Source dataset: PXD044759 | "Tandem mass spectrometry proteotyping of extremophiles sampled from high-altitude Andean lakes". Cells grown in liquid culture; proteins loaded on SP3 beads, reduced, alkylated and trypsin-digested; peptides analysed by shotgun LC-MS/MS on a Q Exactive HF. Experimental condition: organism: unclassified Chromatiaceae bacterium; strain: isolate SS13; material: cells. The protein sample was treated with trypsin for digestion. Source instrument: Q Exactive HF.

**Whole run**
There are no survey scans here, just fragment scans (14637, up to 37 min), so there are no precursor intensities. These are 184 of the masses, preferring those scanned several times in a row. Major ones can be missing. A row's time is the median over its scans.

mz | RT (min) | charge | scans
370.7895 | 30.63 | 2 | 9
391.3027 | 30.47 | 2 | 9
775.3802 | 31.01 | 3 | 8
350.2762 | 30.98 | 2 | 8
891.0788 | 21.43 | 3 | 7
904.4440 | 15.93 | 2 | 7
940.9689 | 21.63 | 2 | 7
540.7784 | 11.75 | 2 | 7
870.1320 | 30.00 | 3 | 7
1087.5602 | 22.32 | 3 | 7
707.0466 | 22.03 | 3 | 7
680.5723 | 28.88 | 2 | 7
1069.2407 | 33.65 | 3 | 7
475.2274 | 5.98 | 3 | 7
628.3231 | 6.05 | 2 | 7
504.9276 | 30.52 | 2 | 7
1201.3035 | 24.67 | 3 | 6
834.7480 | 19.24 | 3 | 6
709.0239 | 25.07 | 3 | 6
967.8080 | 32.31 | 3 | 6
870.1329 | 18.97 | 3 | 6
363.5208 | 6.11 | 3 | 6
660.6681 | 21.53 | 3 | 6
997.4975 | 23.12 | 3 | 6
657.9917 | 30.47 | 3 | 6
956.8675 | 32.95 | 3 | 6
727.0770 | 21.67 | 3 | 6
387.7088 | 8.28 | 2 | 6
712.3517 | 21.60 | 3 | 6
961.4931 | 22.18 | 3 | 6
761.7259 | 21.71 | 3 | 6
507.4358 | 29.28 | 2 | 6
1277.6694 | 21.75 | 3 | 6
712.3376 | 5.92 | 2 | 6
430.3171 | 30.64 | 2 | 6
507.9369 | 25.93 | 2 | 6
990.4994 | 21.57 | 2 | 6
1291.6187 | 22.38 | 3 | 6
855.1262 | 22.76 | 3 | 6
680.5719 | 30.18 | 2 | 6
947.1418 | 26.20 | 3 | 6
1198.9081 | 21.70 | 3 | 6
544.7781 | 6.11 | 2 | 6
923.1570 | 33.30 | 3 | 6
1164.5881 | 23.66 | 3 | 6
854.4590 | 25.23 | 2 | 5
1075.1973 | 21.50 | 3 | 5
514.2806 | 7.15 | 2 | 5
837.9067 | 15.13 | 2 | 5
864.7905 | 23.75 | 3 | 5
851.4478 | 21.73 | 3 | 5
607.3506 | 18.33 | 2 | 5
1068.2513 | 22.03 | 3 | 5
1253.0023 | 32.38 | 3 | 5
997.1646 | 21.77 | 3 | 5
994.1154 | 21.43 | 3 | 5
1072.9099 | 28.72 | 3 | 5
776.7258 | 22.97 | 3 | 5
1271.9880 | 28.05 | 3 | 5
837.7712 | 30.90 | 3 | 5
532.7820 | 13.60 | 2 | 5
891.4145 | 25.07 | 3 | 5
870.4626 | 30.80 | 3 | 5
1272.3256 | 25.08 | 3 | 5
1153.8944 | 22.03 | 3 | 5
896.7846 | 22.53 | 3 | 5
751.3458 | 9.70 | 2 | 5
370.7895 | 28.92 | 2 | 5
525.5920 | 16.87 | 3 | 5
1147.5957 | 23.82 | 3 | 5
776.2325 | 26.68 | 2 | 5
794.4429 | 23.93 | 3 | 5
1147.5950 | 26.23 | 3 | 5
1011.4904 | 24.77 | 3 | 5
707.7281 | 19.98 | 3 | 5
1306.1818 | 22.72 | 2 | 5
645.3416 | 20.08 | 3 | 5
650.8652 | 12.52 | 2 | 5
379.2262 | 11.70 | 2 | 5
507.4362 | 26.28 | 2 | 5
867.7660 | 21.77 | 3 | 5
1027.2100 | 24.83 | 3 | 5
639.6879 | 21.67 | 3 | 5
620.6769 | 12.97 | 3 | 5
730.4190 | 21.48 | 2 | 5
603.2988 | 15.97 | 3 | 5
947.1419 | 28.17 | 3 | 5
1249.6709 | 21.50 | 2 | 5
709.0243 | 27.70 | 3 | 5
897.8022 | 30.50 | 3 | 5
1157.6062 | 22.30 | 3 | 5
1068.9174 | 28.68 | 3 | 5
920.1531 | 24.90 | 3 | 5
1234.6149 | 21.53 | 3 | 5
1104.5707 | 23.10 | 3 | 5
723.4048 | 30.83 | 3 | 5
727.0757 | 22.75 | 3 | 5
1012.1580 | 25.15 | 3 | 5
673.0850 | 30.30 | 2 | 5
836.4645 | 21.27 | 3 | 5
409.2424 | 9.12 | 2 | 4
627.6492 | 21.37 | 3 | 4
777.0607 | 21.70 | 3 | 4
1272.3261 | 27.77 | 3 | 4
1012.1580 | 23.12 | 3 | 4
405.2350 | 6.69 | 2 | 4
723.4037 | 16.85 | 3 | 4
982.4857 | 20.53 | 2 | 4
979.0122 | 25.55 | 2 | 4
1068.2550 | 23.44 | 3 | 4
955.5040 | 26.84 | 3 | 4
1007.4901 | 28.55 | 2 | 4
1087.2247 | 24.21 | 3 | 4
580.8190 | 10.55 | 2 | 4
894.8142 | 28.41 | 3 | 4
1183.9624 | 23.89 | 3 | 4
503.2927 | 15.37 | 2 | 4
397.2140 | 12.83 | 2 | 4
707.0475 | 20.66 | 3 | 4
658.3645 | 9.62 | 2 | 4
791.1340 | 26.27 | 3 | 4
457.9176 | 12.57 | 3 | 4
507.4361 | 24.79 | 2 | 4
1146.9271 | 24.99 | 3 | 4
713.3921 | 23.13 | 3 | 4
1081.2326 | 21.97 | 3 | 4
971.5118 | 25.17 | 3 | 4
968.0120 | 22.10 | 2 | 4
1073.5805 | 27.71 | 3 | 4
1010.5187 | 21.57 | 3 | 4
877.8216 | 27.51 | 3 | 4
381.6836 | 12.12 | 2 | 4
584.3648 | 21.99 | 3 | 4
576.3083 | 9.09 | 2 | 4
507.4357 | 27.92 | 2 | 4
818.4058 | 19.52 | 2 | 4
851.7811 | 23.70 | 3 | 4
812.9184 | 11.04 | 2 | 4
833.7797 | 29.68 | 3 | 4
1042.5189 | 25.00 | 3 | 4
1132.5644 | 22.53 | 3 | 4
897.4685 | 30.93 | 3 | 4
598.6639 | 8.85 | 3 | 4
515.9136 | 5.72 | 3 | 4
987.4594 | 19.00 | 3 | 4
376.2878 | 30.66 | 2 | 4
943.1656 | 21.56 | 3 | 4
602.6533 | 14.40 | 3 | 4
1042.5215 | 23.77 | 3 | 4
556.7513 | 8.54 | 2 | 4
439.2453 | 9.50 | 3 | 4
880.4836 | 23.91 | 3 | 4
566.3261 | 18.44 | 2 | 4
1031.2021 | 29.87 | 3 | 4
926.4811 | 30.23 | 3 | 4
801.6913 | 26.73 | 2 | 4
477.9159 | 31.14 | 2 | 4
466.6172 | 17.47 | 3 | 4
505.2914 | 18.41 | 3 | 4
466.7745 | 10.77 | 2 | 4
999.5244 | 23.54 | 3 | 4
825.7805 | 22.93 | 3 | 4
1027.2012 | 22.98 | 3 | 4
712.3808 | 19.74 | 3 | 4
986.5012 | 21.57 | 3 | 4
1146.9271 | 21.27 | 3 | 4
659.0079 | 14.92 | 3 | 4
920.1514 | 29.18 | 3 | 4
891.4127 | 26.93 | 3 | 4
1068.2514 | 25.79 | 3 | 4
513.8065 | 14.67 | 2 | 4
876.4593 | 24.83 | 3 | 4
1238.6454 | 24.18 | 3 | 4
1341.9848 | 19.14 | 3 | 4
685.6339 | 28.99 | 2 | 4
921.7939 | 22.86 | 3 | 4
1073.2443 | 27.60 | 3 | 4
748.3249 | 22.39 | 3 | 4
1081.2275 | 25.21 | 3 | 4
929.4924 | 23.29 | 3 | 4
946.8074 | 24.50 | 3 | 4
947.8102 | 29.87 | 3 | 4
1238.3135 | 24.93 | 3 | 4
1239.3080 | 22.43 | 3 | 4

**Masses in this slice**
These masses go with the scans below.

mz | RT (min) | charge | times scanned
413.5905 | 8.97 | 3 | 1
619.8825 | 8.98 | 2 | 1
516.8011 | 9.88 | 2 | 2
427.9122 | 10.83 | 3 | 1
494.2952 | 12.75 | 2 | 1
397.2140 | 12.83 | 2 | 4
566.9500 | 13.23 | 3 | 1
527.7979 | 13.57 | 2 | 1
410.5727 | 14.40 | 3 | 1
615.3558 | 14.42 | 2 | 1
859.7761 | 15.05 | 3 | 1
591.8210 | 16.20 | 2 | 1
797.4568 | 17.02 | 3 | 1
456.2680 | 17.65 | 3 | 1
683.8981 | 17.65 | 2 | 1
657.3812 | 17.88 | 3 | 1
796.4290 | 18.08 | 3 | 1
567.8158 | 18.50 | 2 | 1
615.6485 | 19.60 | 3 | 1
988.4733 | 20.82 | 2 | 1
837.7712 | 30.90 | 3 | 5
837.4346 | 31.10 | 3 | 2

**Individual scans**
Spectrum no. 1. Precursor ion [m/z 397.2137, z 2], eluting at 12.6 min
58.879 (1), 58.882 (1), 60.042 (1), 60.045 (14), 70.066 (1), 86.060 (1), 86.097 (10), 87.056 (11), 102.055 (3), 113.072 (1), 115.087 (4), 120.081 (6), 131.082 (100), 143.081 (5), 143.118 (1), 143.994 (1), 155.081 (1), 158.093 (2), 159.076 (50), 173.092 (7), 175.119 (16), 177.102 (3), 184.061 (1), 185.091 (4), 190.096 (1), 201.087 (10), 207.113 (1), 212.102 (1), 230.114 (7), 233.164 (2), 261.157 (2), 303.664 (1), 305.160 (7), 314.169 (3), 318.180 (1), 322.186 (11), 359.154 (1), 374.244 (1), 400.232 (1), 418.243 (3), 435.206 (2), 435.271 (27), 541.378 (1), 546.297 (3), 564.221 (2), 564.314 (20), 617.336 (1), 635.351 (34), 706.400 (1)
Matched peaks:
  175.119 y1
  322.186 y2
  435.271 y3
  564.314 y4
  635.351 y5
  318.180 y5++
  159.076 b2
  230.114 b3
  359.154 b4
  158.093 y1-NH3
  305.160 y2-NH3
  418.243 y3-NH3
  617.336 y5-H2O
  212.102 b3-H2O
  60.045 a1
  131.082 a2
  115.087 int AA-CO
  143.081 int AA
  173.092 int AE-CO
  201.087 int AE
  314.169 int AEL
  86.097 imm(L/I)
  102.055 imm(E)
  120.081 imm(F)
Shortlist:
  SAAELFR (99%)

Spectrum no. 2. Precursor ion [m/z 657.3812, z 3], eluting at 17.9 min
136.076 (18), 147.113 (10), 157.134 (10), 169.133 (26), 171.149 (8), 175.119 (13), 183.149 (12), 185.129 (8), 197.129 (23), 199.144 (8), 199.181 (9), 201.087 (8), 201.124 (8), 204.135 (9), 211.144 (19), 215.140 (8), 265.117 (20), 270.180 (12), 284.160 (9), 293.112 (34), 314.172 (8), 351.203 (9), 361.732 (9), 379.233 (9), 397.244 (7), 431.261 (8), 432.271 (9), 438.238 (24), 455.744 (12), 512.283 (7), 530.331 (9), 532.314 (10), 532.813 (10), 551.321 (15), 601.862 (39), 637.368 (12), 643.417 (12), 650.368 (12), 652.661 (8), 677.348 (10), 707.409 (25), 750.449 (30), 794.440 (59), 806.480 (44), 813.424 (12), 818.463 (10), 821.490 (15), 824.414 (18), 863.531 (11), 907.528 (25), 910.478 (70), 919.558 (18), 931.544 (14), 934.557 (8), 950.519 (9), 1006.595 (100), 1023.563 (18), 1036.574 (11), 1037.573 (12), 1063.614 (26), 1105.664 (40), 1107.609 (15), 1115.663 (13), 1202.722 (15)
Matched peaks:
  147.113 y1
  204.135 y2
  351.203 y3
  438.238 y4
  551.321 y5
  707.409 y7
  794.440 y8
  907.528 y9
  1036.574 y10
  1107.609 y11
  637.368 b6
  750.449 b7
  863.531 b8
  432.271 b8++
  934.557 b9
  1063.614 b10
  532.314 b10++
  270.180 int GVI
  314.172 int LAE
  532.813 b10++ iso1
  1037.573 y10 iso1
Shortlist:
  KPKDPAILAEISGVISFGK (99%)

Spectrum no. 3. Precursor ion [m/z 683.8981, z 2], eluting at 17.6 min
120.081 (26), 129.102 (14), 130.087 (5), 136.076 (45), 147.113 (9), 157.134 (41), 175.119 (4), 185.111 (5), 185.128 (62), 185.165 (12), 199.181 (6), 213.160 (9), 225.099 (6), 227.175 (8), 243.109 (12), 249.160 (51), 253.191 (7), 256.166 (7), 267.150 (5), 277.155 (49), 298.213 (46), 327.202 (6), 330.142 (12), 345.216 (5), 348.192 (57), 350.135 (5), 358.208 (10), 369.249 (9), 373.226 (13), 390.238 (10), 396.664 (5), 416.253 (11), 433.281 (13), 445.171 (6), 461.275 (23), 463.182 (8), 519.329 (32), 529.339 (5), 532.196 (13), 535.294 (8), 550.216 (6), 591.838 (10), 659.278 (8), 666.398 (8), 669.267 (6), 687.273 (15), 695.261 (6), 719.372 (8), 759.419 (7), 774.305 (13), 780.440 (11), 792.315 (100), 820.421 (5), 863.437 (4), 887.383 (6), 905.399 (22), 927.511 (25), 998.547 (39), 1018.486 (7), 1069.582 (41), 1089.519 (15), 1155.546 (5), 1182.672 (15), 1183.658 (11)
Matched peaks:
  147.113 y1
  519.329 y4
  666.398 y5
  780.440 y6
  927.511 y7
  998.547 y8
  1069.582 y9
  535.294 y9++
  1182.672 y10
  591.838 y10++
  185.128 b2
  298.213 b3
  369.249 b4
  129.102 y1-H2O
  130.087 y1-NH3
  157.134 a2
  256.166 int LAA
  373.226 int PFK
  120.081 imm(F)
Shortlist:
  ALLAAFNFPFKK (99%)
Further peaks fit a co-eluting peptide: YLALLPYSDSHS, 2+, precursor 683.34. Ions: y2 243.109, b2 277.155, y3 330.142, b3 348.192, y4 445.171, b4 461.275, y5 532.196, y6 695.261, y7 792.315, y8 905.399, y9 1018.486, y10 1089.519

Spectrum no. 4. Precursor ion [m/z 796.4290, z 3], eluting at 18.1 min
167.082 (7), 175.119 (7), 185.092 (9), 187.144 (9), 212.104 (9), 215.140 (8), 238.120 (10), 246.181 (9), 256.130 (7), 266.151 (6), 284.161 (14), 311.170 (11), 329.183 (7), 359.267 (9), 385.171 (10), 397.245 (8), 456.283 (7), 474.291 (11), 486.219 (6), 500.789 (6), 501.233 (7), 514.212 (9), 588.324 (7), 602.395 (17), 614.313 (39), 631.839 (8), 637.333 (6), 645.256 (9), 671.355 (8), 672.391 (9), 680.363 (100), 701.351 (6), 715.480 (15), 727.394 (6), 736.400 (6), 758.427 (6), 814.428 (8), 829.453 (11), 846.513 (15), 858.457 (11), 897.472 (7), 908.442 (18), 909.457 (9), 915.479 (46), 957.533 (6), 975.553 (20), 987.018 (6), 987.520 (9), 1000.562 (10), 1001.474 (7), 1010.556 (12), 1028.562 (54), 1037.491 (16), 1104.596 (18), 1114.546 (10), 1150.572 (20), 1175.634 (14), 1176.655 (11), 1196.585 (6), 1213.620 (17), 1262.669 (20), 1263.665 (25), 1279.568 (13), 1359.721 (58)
Matched peaks:
  246.181 y2
  359.267 y3
  474.291 y4
  602.395 y5
  715.480 y6
  846.513 y7
  975.553 y8
  1104.596 y9
  1175.634 y10
  588.324 y10++
  1262.669 y11
  631.839 y11++
  1359.721 y12
  680.363 y12++
  987.018 y18++
  215.140 b2
  672.391 b6
  858.457 b8
  915.479 b9
  1028.562 b10
  456.283 y4-H2O
  671.355 y12-H2O++
  284.161 b3-H2O
  397.245 b4-H2O
  897.472 b9-H2O
  1010.556 b10-H2O
  187.144 a2
  1000.562 a10
  167.082 int PS-H2O
  185.092 int PS
  238.120 int PSA-H2O
  256.130 int PSA
  311.170 int KEA-H2O
  329.183 int KEA
  385.171 int PSAE
  514.212 int PSAEE
  645.256 int PSAEEM
  987.520 y18++ iso1
  1263.665 y11 iso1
Shortlist:
  LTSIKEADGIPSAEEMIKDLVK (99%)

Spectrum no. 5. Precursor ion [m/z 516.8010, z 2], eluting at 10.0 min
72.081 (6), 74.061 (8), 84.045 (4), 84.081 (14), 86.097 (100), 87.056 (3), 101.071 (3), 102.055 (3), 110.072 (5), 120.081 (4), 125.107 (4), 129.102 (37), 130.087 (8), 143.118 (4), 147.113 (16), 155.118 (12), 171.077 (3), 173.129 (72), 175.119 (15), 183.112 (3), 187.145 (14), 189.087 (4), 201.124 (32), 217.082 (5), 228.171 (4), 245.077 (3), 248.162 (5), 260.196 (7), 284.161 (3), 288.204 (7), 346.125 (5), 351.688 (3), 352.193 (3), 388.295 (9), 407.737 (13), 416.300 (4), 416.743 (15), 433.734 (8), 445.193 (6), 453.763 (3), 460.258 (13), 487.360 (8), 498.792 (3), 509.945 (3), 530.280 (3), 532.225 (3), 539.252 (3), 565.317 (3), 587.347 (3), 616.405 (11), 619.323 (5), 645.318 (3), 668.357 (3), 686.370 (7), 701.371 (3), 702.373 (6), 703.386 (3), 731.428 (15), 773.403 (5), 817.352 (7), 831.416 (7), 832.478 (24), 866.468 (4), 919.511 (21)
Matched peaks:
  147.113 y1
  260.196 y2
  388.295 y3
  487.360 y4
  616.405 y5
  731.428 y6
  832.478 y7
  416.743 y7++
  919.511 y8
  460.258 y8++
  201.124 b2
  645.318 b6
  773.403 b7
  129.102 y1-H2O
  130.087 y1-NH3
  407.737 y7-H2O++
  183.112 b2-H2O
  284.161 b3-H2O
  173.129 a2
  171.077 int ST-H2O
  189.087 int ST
  217.082 int TD
  228.171 int VK
  245.077 int DE
  346.125 int TDE
  445.193 int TDEV
  72.081 imm(V)
  74.061 imm(T)
  84.045 imm(E-H2O)
  84.081 imm(K-NH3)
  86.097 imm(L/I)
  102.055 imm(E)
Shortlist:
  LSTDEVKIK (99%)

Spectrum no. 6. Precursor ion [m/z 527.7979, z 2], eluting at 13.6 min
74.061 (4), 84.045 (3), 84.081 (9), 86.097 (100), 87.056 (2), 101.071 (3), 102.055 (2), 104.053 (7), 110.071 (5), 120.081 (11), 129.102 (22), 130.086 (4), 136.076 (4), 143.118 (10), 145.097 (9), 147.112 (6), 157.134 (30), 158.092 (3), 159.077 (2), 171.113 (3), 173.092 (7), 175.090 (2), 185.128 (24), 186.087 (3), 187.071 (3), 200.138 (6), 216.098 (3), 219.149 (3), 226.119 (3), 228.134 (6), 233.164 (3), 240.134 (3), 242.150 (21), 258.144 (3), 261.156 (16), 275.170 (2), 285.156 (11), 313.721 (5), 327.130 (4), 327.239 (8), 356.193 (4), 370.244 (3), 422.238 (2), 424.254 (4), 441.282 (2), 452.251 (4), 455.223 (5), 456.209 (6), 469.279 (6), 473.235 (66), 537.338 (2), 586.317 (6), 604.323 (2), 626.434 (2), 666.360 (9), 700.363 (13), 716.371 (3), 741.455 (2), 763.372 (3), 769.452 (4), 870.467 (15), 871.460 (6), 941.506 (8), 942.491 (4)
Matched peaks:
  147.112 y1
  261.156 y2
  473.235 y4
  586.317 y5
  700.363 y6
  870.467 y8
  941.506 y9
  185.128 b2
  242.150 b3
  469.279 b5
  129.102 y1-H2O
  130.086 y1-NH3
  455.223 y4-H2O
  456.209 y4-NH3
  452.251 b5-NH3
  157.134 a2
  441.282 a5
  143.118 int GI-CO
  171.113 int GI
  200.138 int IN-CO
  228.134 int IN
  285.156 int GIN
  327.130 int PDN
  356.193 int AGIN
  84.081 imm(K-NH3)
  86.097 imm(L/I)
  87.056 imm(N)
Shortlist:
  IAGINIPDNK (99%)

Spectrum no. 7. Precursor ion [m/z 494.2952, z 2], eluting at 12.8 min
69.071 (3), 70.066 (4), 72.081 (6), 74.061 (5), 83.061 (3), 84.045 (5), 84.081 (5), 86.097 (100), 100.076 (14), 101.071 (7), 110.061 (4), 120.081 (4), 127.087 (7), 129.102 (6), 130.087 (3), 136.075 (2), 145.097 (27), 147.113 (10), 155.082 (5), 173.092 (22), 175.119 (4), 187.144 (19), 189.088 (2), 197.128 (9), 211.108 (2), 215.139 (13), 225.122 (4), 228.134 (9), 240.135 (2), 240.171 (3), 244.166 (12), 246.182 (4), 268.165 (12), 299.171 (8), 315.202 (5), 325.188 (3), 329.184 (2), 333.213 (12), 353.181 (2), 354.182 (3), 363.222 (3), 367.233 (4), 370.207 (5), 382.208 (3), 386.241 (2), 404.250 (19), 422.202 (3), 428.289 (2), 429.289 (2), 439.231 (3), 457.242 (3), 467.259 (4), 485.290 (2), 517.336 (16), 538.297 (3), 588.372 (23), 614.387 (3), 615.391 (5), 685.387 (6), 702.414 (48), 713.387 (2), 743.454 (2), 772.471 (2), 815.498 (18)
Matched peaks:
  147.113 y1
  246.182 y2
  333.213 y3
  404.250 y4
  517.336 y5
  588.372 y6
  702.414 y7
  815.498 y8
  173.092 b2
  129.102 y1-H2O
  130.087 y1-NH3
  315.202 y3-H2O
  386.241 y4-H2O
  685.387 y7-NH3
  155.082 b2-H2O
  268.165 b3-H2O
  382.208 b4-H2O
  145.097 a2
  485.290 precursor-H2O++
  187.144 int TI-CO
  197.128 int TI-H2O
  215.139 int TI
  228.134 int IN
  299.171 int INA
  329.184 int TIN
  370.207 int NALA
  72.081 imm(V)
  74.061 imm(T)
  84.081 imm(K-NH3)
  86.097 imm(L/I)
Shortlist:
  ATINALASVK (99%)

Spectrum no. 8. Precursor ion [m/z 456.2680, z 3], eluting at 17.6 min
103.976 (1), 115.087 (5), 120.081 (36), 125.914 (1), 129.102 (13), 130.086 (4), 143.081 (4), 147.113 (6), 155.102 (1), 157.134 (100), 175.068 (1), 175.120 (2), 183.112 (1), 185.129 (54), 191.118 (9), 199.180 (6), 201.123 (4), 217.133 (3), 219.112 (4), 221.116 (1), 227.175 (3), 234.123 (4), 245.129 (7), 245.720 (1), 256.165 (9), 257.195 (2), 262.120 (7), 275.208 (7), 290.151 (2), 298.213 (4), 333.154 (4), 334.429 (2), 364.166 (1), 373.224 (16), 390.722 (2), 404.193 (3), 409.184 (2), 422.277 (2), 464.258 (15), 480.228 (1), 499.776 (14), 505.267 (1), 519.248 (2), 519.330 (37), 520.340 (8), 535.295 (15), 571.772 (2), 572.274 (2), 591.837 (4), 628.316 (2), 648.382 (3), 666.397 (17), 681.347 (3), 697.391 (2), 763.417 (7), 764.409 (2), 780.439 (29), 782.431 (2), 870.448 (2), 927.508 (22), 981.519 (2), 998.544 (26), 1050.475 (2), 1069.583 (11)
The same neutral mass as scan 3, in a different charge state and at about the same time. The peaks in common include scan 3's y4, y5, y6, y7, y8, y9, y9++ and y10++.
Matched peaks:
  147.113 y1
  275.208 y2
  422.277 y3
  519.330 y4
  666.397 y5
  780.439 y6
  390.722 y6++
  927.508 y7
  464.258 y7++
  998.544 y8
  499.776 y8++
  1069.583 y9
  535.295 y9++
  591.837 y10++
  648.382 y11++
  185.129 b2
  298.213 b3
  129.102 y1-H2O
  130.086 y1-NH3
  257.195 y2-H2O
  763.417 y6-NH3
  981.519 y8-NH3
  157.134 a2
  115.087 int AA-CO
  143.081 int AA
  191.118 int AF-CO
  199.180 int LL-CO
  217.133 int FP-CO
  219.112 int AF
  227.175 int LL
  234.123 int FN-CO
  245.129 int FP
  256.165 int LAA
  262.120 int FN
  290.151 int AAF
  333.154 int AFN
  373.224 int PFK
  404.193 int AAFN
  409.184 int FNF
  480.228 int AFNF
  120.081 imm(F)
Shortlist:
  ALLAAFNFPFKK (99%)

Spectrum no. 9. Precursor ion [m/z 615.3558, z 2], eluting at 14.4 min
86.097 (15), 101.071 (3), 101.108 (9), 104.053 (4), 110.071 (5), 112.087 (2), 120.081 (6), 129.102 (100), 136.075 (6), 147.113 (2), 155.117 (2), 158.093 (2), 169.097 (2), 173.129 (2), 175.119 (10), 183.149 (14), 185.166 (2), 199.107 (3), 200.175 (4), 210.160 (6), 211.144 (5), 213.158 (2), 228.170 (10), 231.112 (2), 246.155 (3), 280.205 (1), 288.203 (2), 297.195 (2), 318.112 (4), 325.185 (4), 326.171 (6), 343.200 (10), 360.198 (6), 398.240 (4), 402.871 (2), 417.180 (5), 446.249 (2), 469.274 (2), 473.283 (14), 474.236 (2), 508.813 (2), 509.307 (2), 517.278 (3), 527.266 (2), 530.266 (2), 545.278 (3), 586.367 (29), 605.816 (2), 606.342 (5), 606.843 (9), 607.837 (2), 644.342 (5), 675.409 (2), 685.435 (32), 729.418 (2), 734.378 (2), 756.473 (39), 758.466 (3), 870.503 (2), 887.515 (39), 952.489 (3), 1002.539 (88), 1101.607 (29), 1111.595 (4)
Matched peaks:
  175.119 y1
  246.155 y2
  360.198 y3
  473.283 y4
  586.367 y5
  685.435 y6
  756.473 y7
  887.515 y8
  1002.539 y9
  1101.607 y10
  228.170 b2
  343.200 b3
  474.236 b4
  545.278 b5
  644.342 b6
  870.503 b8
  158.093 y1-NH3
  210.160 b2-H2O
  211.144 b2-NH3
  325.185 b3-H2O
  326.171 b3-NH3
  527.266 b5-H2O
  101.108 a1
  200.175 a2
  517.278 a5
  606.843 precursor-NH3++
  185.166 int VL-CO
  213.158 int VL
  318.112 int DMA
  417.180 int VDMA
  86.097 imm(L/I)
  104.053 imm(M)
  112.087 imm(R-NH3)
Shortlist:
  KVDMAVLLNAR (99%)

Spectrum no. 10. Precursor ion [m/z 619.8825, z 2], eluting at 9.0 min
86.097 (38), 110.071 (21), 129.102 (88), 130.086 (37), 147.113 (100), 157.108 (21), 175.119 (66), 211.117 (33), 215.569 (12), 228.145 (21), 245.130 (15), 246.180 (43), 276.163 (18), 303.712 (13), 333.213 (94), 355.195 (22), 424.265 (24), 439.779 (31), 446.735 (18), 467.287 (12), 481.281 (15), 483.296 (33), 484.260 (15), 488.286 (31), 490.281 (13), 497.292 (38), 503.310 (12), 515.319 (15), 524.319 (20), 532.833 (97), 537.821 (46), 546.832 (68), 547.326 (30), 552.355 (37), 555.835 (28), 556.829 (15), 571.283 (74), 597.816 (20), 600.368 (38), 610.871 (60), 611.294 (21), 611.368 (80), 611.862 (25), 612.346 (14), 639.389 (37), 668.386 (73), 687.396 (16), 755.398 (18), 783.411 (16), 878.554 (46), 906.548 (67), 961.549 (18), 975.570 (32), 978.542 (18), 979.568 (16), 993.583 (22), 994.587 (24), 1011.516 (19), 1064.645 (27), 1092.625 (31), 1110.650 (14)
Matched peaks:
  147.113 y1
  246.180 y2
  333.213 y3
  503.310 y5
  600.368 y6
  687.396 y7
  424.265 b4
  552.355 b5
  639.389 b6
  906.548 b9
  993.583 b10
  497.292 b10++
  546.832 b11++
  129.102 y1-H2O
  130.086 y1-NH3
  1064.645 y11-H2O
  532.833 y11-H2O++
  975.570 b10-H2O
  488.286 b10-H2O++
  537.821 b11-H2O++
  878.554 a9
  610.871 precursor-H2O++
  611.368 precursor-NH3++
  355.195 int SPGI
  86.097 imm(L/I)
  994.587 b10 iso1
Shortlist:
  RGPIKSPGISVK (95%)
Further peaks fit a co-eluting peptide: ARVEDALHATR, 2+, precursor 619.83. Ions: y1 175.119, b2 228.145, y2 276.163, y4 484.260, b5 571.283, b7 755.398, y7 783.411, y9 1011.516

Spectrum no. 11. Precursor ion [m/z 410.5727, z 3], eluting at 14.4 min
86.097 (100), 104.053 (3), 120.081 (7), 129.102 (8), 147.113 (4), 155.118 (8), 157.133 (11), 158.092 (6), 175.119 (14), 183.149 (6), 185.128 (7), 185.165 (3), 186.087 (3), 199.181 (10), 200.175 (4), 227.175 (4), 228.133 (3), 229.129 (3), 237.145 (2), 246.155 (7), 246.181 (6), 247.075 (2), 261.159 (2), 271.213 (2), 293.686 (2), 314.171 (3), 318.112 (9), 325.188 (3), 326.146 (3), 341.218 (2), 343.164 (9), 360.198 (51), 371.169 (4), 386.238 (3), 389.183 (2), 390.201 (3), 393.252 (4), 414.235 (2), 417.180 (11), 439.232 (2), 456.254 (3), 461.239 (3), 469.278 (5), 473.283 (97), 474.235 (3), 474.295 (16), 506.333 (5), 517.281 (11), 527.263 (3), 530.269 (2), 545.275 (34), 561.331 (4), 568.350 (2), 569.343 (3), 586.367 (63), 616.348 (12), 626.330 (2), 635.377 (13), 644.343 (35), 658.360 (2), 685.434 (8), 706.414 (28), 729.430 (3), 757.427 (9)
The same neutral mass as scan 9, at another charge and at about the same time. Recurring here: scan 9's b5, b6, y1, y2, y3, y4, y5 and y6.
Matched peaks:
  175.119 y1
  246.155 y2
  360.198 y3
  473.283 y4
  237.145 y4++
  586.367 y5
  293.686 y5++
  685.434 y6
  474.235 b4
  545.275 b5
  644.343 b6
  757.427 b7
  158.092 y1-NH3
  229.129 y2-NH3
  456.254 y4-NH3
  569.343 y5-NH3
  325.188 b3-H2O
  527.263 b5-H2O
  626.330 b6-H2O
  200.175 a2
  517.281 a5
  616.348 a6
  729.430 a7
  186.087 int NA
  199.181 int LL-CO
  227.175 int LL
  228.133 int LN
  247.075 int DM
  318.112 int DMA
  341.218 int LLN
  417.180 int VDMA
  86.097 imm(L/I)
  104.053 imm(M)
Shortlist:
  KVDMAVLLNAR (99%)

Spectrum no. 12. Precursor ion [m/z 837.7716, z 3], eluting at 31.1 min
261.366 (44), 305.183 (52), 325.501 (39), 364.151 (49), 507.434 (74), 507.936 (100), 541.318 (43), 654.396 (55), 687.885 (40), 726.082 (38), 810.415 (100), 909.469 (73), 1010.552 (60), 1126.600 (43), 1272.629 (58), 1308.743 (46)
Matched peaks:
  305.183 y3
  541.318 y5
  654.396 y6
  810.415 b7
  1272.629 b11
  364.151 int TFD
Shortlist:
  RGEPQIEVTFDLDADGILHVSAK isolated at M+1 (90%)

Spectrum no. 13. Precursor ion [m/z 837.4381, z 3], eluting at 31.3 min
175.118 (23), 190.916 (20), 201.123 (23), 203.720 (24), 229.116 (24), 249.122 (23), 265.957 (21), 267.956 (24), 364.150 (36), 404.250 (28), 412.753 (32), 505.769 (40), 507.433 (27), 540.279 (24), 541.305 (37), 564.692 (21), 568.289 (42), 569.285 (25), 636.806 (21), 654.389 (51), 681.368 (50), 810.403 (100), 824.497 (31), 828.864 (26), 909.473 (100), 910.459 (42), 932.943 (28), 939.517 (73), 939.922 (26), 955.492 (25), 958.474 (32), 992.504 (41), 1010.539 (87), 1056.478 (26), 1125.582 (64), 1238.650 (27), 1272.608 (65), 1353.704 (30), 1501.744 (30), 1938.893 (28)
Matched peaks:
  404.250 y4
  541.305 y5
  654.389 y6
  824.497 y8
  412.753 y8++
  939.517 y9
  1125.582 y11
  1238.650 y12
  1353.704 y13
  568.289 b5
  681.368 b6
  810.403 b7
  909.473 b8
  1010.539 b9
  505.769 b9++
  1272.608 b11
  636.806 b11++
  201.123 y2-NH3
  992.504 b9-H2O
  229.116 int EV
  249.122 int TF
  364.150 int TFD
Shortlist:
  RGEPQIEVTFDLDADGILHVSAK (99%)

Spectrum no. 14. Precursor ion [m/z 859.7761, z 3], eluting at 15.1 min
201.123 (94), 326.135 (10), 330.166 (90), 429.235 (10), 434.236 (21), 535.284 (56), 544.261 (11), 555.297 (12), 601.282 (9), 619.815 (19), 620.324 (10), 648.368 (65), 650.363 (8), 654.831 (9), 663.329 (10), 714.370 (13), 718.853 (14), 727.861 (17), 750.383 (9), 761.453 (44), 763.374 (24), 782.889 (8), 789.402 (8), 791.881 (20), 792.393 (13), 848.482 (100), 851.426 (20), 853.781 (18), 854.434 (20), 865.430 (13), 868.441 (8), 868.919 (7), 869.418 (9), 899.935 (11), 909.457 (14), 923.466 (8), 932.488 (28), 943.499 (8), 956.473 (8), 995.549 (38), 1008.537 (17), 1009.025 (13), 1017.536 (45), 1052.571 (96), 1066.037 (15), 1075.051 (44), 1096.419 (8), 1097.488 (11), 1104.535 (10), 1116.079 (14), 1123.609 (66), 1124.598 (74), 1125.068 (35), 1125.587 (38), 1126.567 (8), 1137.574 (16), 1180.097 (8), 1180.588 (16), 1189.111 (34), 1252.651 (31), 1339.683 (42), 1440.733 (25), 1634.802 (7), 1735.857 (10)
Matched peaks:
  434.236 y4
  535.284 y5
  648.368 y6
  761.453 y7
  848.482 y8
  995.549 y9
  1052.571 y10
  1123.609 y11
  1252.651 y12
  1339.683 y13
  1440.733 y14
  789.402 y15++
  1634.802 y16
  1735.857 y17
  868.441 y17++
  932.488 y18++
  1017.536 y20++
  1075.051 y21++
  1124.598 y22++
  1189.111 y23++
  201.123 b2
  330.166 b3
  429.235 b4
  544.261 b5
  601.282 b6
  714.370 b7
  943.499 b9
  1137.574 b11
  619.815 b12++
  663.329 b13++
  727.861 b14++
  763.374 b15++
  791.881 b16++
  865.430 b17++
  1116.079 b22++
  923.466 y18-H2O++
  1008.537 y20-H2O++
  1009.025 y20-NH3++
  1066.037 y21-H2O++
  1180.097 y23-H2O++
  1180.588 y23-NH3++
  654.831 b13-NH3++
  718.853 b14-H2O++
  782.889 b16-H2O++
  899.935 b18-H2O++
  956.473 b19-H2O++
  853.781 precursor-H2O+++
Shortlist:
  SLEVDGIKTGHTSEAGFSLITSATR (99%)

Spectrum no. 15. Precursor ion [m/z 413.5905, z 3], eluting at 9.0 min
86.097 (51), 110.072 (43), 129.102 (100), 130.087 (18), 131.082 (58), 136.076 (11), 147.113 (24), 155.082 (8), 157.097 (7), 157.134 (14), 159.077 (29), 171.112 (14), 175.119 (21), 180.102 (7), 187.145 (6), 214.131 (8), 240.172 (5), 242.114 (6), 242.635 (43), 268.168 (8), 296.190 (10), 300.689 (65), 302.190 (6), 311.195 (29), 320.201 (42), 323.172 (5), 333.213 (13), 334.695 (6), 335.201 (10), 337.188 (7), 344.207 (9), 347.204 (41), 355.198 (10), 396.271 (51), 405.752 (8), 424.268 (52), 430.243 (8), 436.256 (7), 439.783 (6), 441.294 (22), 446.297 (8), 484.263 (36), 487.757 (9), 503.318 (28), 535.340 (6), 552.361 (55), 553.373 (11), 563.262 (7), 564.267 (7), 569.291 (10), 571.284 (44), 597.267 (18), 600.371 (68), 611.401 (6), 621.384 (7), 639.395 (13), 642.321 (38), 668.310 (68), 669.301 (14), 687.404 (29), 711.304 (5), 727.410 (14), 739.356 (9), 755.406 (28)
The same neutral mass as scan 10, at another charge and at about the same time. Recurring here: that scan's b4, b5, b6, y1, y3, y5, y6 and y7.
Matched peaks:
  147.113 y1
  333.213 y3
  446.297 y4
  503.318 y5
  600.371 y6
  300.689 y6++
  687.404 y7
  344.207 y7++
  214.131 b2
  424.268 b4
  552.361 b5
  639.395 b6
  320.201 b6++
  129.102 y1-H2O
  130.087 y1-NH3
  335.201 y7-H2O++
  535.340 b5-NH3
  268.168 b5-NH3++
  621.384 b6-H2O
  311.195 b6-H2O++
  396.271 a4
  611.401 a6
  242.114 int SPG
  355.198 int SPGI
  86.097 imm(L/I)
Shortlist:
  RGPIKSPGISVK (95%)
Further peaks fit a co-eluting peptide: ARVEDALHATR, 3+, precursor 413.56. Ions: y1 175.119, y3 347.204, y4 484.263, b5 571.284, b6 642.321, b7 755.406

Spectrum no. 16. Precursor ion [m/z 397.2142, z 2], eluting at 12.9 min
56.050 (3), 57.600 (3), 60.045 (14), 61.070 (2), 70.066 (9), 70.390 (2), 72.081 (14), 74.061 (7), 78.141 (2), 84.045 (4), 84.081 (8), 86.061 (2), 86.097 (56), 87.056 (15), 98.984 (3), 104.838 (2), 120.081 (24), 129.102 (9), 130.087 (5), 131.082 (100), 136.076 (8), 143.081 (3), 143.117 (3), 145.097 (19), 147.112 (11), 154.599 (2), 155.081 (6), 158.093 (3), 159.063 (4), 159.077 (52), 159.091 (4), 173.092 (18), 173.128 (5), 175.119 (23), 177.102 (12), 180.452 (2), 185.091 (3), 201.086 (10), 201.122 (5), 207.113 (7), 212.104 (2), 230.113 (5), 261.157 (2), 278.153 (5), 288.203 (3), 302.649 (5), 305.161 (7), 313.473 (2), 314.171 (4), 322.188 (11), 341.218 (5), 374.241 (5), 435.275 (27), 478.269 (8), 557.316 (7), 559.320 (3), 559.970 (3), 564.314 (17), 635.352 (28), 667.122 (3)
Same precursor as scan 1 and at about the same time. Shared peaks include that scan's b2, b3, y1, y2, y3, y4 and y5.
Matched peaks:
  175.119 y1
  322.188 y2
  435.275 y3
  564.314 y4
  635.352 y5
  159.077 b2
  230.113 b3
  158.093 y1-NH3
  305.161 y2-NH3
  212.104 b3-H2O
  60.045 a1
  131.082 a2
  143.081 int AA
  173.092 int AE-CO
  201.086 int AE
  314.171 int AEL
  84.045 imm(E-H2O)
  86.097 imm(L/I)
  120.081 imm(F)
Shortlist:
  SAAELFR (95%)

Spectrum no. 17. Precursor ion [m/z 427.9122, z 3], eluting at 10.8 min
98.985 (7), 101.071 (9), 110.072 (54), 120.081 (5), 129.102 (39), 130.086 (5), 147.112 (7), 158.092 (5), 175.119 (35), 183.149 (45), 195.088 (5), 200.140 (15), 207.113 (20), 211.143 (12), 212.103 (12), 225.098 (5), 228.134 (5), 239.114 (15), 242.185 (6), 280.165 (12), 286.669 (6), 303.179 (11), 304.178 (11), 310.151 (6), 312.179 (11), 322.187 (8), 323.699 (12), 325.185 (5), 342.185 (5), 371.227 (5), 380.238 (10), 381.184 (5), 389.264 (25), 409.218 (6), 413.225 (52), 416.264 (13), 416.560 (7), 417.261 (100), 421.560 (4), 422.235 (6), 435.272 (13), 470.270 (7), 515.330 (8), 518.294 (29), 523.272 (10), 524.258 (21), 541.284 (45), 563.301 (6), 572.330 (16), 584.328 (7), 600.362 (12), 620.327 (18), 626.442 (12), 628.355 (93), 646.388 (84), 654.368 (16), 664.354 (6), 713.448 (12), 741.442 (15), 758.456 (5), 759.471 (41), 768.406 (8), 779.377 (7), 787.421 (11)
Matched peaks:
  175.119 y1
  312.179 y2
  413.225 y3
  207.113 y3++
  541.284 y4
  654.368 y5
  768.406 y6
  304.178 b2
  417.261 b3
  628.355 b5
  741.442 b6
  371.227 b6++
  158.092 y1-NH3
  523.272 y4-H2O
  524.258 y4-NH3
  389.264 a3
  600.362 a5
  713.448 a6
  422.235 precursor-NH3+++
  183.149 int LP-CO
  200.140 int NL-CO
  211.143 int LP
  212.103 int PN
  228.134 int NL
  239.114 int TH
  325.185 int LPN
  101.071 imm(Q)
  110.072 imm(H)
  120.081 imm(F)
Shortlist:
  RFLPNLQTHR (99%)

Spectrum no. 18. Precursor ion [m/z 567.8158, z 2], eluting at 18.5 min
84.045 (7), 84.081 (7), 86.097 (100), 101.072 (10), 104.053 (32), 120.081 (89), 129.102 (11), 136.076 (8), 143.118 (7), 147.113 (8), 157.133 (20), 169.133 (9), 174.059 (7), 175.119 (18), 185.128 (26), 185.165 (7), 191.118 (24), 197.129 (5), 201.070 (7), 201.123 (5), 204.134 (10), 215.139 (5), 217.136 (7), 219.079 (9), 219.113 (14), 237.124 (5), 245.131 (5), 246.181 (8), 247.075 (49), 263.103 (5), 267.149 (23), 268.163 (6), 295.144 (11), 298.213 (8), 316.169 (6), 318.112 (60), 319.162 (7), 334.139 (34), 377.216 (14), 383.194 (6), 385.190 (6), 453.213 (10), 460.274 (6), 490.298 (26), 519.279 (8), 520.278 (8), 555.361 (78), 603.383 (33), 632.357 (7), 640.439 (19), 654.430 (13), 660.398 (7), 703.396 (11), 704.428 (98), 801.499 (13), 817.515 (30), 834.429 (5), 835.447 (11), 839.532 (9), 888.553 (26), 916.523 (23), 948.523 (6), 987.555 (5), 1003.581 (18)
Matched peaks:
  175.119 y1
  377.216 y3
  490.298 y4
  603.383 y5
  704.428 y6
  817.515 y7
  888.553 y8
  1003.581 y9
  247.075 b2
  318.112 b3
  219.079 a2
  157.133 int AL-CO
  185.128 int AL
  197.129 int LT-H2O
  215.139 int LT
  86.097 imm(L/I)
  104.053 imm(M)
Shortlist:
  MDALTLLTTR (99%)

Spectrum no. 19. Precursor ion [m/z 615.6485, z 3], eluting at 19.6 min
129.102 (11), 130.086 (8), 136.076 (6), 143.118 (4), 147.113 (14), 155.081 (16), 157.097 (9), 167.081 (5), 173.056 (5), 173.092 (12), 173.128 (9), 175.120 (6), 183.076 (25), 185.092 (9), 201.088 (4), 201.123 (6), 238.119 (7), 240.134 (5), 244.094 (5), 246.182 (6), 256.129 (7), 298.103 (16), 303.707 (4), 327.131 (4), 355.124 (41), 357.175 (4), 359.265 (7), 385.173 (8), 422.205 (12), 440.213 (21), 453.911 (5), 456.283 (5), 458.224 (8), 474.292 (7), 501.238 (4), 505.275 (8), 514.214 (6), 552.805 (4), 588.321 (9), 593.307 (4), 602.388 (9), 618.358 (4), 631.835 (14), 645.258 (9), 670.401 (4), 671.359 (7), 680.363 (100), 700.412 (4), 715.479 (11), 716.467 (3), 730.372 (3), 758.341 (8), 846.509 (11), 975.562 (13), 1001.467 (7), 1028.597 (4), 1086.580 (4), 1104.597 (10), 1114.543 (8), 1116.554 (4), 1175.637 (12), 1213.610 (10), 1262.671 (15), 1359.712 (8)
Against scan 4, the neutral mass is about 542.34 Da lighter. Shared peaks include scan 4's y8, y9, y10, y10++, y11, y11++, y12 and y12++.
Matched peaks:
  147.113 y1
  246.182 y2
  359.265 y3
  474.292 y4
  602.388 y5
  715.479 y6
  846.509 y7
  975.562 y8
  1104.597 y9
  552.805 y9++
  1175.637 y10
  588.321 y10++
  1262.671 y11
  631.835 y11++
  1359.712 y12
  680.363 y12++
  201.088 b2
  129.102 y1-H2O
  130.086 y1-NH3
  456.283 y4-H2O
  1086.580 y9-H2O
  671.359 y12-H2O++
  183.076 b2-H2O
  298.103 b3-H2O
  355.124 b4-H2O
  173.092 a2
  157.097 int PS-CO
  167.081 int PS-H2O
  173.056 int DG
  185.092 int PS
  238.119 int PSA-H2O
  244.094 int ADG
  256.129 int PSA
  357.175 int ADGI
  385.173 int PSAE
  514.214 int PSAEE
  645.258 int PSAEEM
Shortlist:
  EADGIPSAEEMIKDLVK (99%)

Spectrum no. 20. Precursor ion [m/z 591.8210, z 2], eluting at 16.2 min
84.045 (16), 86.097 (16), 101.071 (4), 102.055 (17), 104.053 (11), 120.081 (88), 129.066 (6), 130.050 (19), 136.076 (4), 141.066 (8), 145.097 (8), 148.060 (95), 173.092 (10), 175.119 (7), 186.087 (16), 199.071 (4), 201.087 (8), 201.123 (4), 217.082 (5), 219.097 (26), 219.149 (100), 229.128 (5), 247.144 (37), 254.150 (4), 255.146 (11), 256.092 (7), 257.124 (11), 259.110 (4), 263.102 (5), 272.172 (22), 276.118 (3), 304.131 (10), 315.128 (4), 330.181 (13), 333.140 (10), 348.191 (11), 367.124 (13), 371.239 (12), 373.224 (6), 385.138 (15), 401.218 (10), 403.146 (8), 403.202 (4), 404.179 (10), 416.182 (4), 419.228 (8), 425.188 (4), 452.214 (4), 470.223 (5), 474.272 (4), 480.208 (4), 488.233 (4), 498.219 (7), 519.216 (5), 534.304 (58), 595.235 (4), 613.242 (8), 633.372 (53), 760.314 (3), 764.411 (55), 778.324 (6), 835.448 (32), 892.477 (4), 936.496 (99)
Matched peaks:
  175.119 y1
  272.172 y2
  371.239 y3
  534.304 y4
  633.372 y5
  764.411 y6
  835.448 y7
  936.496 y8
  247.144 b2
  348.191 b3
  419.228 b4
  255.146 y2-NH3
  330.181 b3-H2O
  401.218 b4-H2O
  219.149 a2
  145.097 int TA-CO
  173.092 int TA
  201.123 int VT
  304.131 int TAM
  403.202 int VTAM
  104.053 imm(M)
  120.081 imm(F)
  136.076 imm(Y)
Shortlist:
  FVTAMVYVPR (99%)

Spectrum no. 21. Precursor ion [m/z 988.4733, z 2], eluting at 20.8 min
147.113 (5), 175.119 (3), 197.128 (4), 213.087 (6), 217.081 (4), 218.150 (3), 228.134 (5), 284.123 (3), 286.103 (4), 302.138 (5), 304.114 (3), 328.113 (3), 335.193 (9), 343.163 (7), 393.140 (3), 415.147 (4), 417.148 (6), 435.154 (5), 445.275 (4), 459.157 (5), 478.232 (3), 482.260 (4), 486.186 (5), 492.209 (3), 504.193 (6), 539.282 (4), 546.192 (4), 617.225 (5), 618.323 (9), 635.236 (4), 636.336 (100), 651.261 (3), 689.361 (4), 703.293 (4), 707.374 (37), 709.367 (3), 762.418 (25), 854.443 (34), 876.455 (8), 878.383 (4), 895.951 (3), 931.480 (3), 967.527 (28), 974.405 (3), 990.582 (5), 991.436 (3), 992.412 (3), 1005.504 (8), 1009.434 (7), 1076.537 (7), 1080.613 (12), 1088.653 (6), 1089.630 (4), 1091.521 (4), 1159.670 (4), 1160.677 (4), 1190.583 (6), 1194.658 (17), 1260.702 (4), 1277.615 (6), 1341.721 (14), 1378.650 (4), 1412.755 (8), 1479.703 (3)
Matched peaks:
  147.113 y1
  335.193 y3
  482.260 y4
  539.282 y5
  636.336 y6
  707.374 y7
  854.443 y8
  967.527 y9
  1080.613 y10
  1194.658 y11
  1341.721 y12
  1412.755 y13
  435.154 b4
  635.236 b6
  1009.434 b9
  618.323 y6-H2O
  689.361 y7-H2O
  417.148 b4-H2O
  546.192 b5-H2O
  617.225 b6-H2O
  992.412 b9-NH3
  217.081 int DT
  228.134 int NL
  284.123 int TEA-H2O
  286.103 int SDT-H2O
  302.138 int TEA
  304.114 int SDT
Shortlist:
  MSDTEAFNLIFAPGFSTK (99%)

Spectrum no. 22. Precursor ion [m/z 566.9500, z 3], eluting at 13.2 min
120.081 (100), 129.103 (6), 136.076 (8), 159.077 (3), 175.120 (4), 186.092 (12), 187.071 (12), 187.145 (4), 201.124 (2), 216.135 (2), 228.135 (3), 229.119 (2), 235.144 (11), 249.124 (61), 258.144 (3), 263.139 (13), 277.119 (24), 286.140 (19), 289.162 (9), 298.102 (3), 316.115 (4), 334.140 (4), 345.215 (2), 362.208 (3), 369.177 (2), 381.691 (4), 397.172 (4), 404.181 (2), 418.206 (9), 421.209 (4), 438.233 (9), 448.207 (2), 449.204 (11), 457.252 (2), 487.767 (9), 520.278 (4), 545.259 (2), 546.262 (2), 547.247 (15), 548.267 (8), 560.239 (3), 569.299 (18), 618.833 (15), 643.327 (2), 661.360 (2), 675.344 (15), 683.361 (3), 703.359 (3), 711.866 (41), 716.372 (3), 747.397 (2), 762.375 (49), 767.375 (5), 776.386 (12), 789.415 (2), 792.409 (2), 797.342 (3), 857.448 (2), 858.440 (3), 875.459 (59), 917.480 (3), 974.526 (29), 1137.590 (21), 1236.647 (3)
Matched peaks:
  175.120 y1
  289.162 y3
  418.206 y4
  547.247 y5
  675.344 y6
  762.375 y7
  381.691 y7++
  875.459 y8
  438.233 y8++
  974.526 y9
  487.767 y9++
  1137.590 y10
  569.299 y10++
  618.833 y11++
  683.361 y12++
  711.866 y13++
  776.386 y14++
  277.119 b2
  334.140 b3
  857.448 y8-H2O
  858.440 y8-NH3
  703.359 y13-NH3++
  767.375 y14-H2O++
  249.124 a2
  159.077 int EG-CO
  187.071 int EG
  201.124 int LS
  216.135 int SK
  229.119 int EV
  235.144 int VY-CO
  258.144 int KE
  263.139 int VY
  286.140 int GEV
  298.102 int EGE-H2O
  316.115 int EGE
  362.208 int VYV
  449.204 int GEVY
  120.081 imm(F)
  136.076 imm(Y)
Shortlist:
  FEGEVYVLSKEEGGR (99%)

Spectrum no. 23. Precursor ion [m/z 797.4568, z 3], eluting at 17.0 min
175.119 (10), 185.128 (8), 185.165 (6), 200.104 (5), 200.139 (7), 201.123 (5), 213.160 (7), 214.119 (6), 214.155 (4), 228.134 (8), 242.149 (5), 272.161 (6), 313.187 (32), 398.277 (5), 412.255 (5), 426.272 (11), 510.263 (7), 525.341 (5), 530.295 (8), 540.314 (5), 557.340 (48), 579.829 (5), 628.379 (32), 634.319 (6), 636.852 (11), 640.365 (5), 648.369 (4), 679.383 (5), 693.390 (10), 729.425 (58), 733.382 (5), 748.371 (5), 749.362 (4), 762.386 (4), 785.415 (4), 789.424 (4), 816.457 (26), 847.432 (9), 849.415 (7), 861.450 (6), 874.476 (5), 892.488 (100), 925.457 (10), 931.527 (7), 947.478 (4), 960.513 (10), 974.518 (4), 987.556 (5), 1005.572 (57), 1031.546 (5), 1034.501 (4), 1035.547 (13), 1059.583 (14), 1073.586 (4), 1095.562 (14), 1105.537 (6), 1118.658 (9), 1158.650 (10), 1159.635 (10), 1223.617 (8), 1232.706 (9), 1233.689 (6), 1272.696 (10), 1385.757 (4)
Matched peaks:
  175.119 y1
  557.340 y5
  628.379 y6
  729.425 y7
  892.488 y8
  1005.572 y9
  1118.658 y10
  1232.706 y11
  185.128 b2
  313.187 b3
  426.272 b4
  525.341 b5
  640.365 b6
  931.527 b8
  1059.583 b9
  530.295 b9++
  1158.650 b10
  579.829 b10++
  1272.696 b11
  636.852 b11++
  693.390 b12++
  540.314 y5-NH3
  874.476 y8-H2O
  987.556 y9-H2O
  398.277 a4
  185.165 int IV-CO
  200.104 int AQ
  200.139 int QV-CO
  213.160 int IV
  214.119 int VN
  214.155 int QI-CO
  228.134 int QV
  242.149 int QI
  412.255 int AQIV
Shortlist:
  IAQIVDKYQVNILYTAPTAIR (99%)

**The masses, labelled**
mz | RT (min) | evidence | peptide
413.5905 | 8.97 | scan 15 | RGPIKSPGISVK
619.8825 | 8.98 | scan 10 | RGPIKSPGISVK
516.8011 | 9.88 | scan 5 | LSTDEVKIK
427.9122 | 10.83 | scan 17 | RFLPNLQTHR
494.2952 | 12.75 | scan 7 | ATINALASVK
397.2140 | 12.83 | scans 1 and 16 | SAAELFR
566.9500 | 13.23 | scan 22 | FEGEVYVLSKEEGGR
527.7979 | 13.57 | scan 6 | IAGINIPDNK
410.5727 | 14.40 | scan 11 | KVDMAVLLNAR
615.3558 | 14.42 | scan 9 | KVDMAVLLNAR
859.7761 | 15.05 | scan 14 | SLEVDGIKTGHTSEAGFSLITSATR
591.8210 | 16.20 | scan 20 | FVTAMVYVPR
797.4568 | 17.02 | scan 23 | IAQIVDKYQVNILYTAPTAIR
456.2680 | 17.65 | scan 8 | ALLAAFNFPFKK
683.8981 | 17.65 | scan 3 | ALLAAFNFPFKK
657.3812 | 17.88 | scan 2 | KPKDPAILAEISGVISFGK
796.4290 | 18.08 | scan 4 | LTSIKEADGIPSAEEMIKDLVK
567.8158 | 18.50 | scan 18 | MDALTLLTTR
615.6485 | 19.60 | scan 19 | EADGIPSAEEMIKDLVK
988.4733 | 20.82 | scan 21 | MSDTEAFNLIFAPGFSTK
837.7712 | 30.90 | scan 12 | RGEPQIEVTFDLDADGILHVSAK isolated at M+1
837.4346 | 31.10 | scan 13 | RGEPQIEVTFDLDADGILHVSAK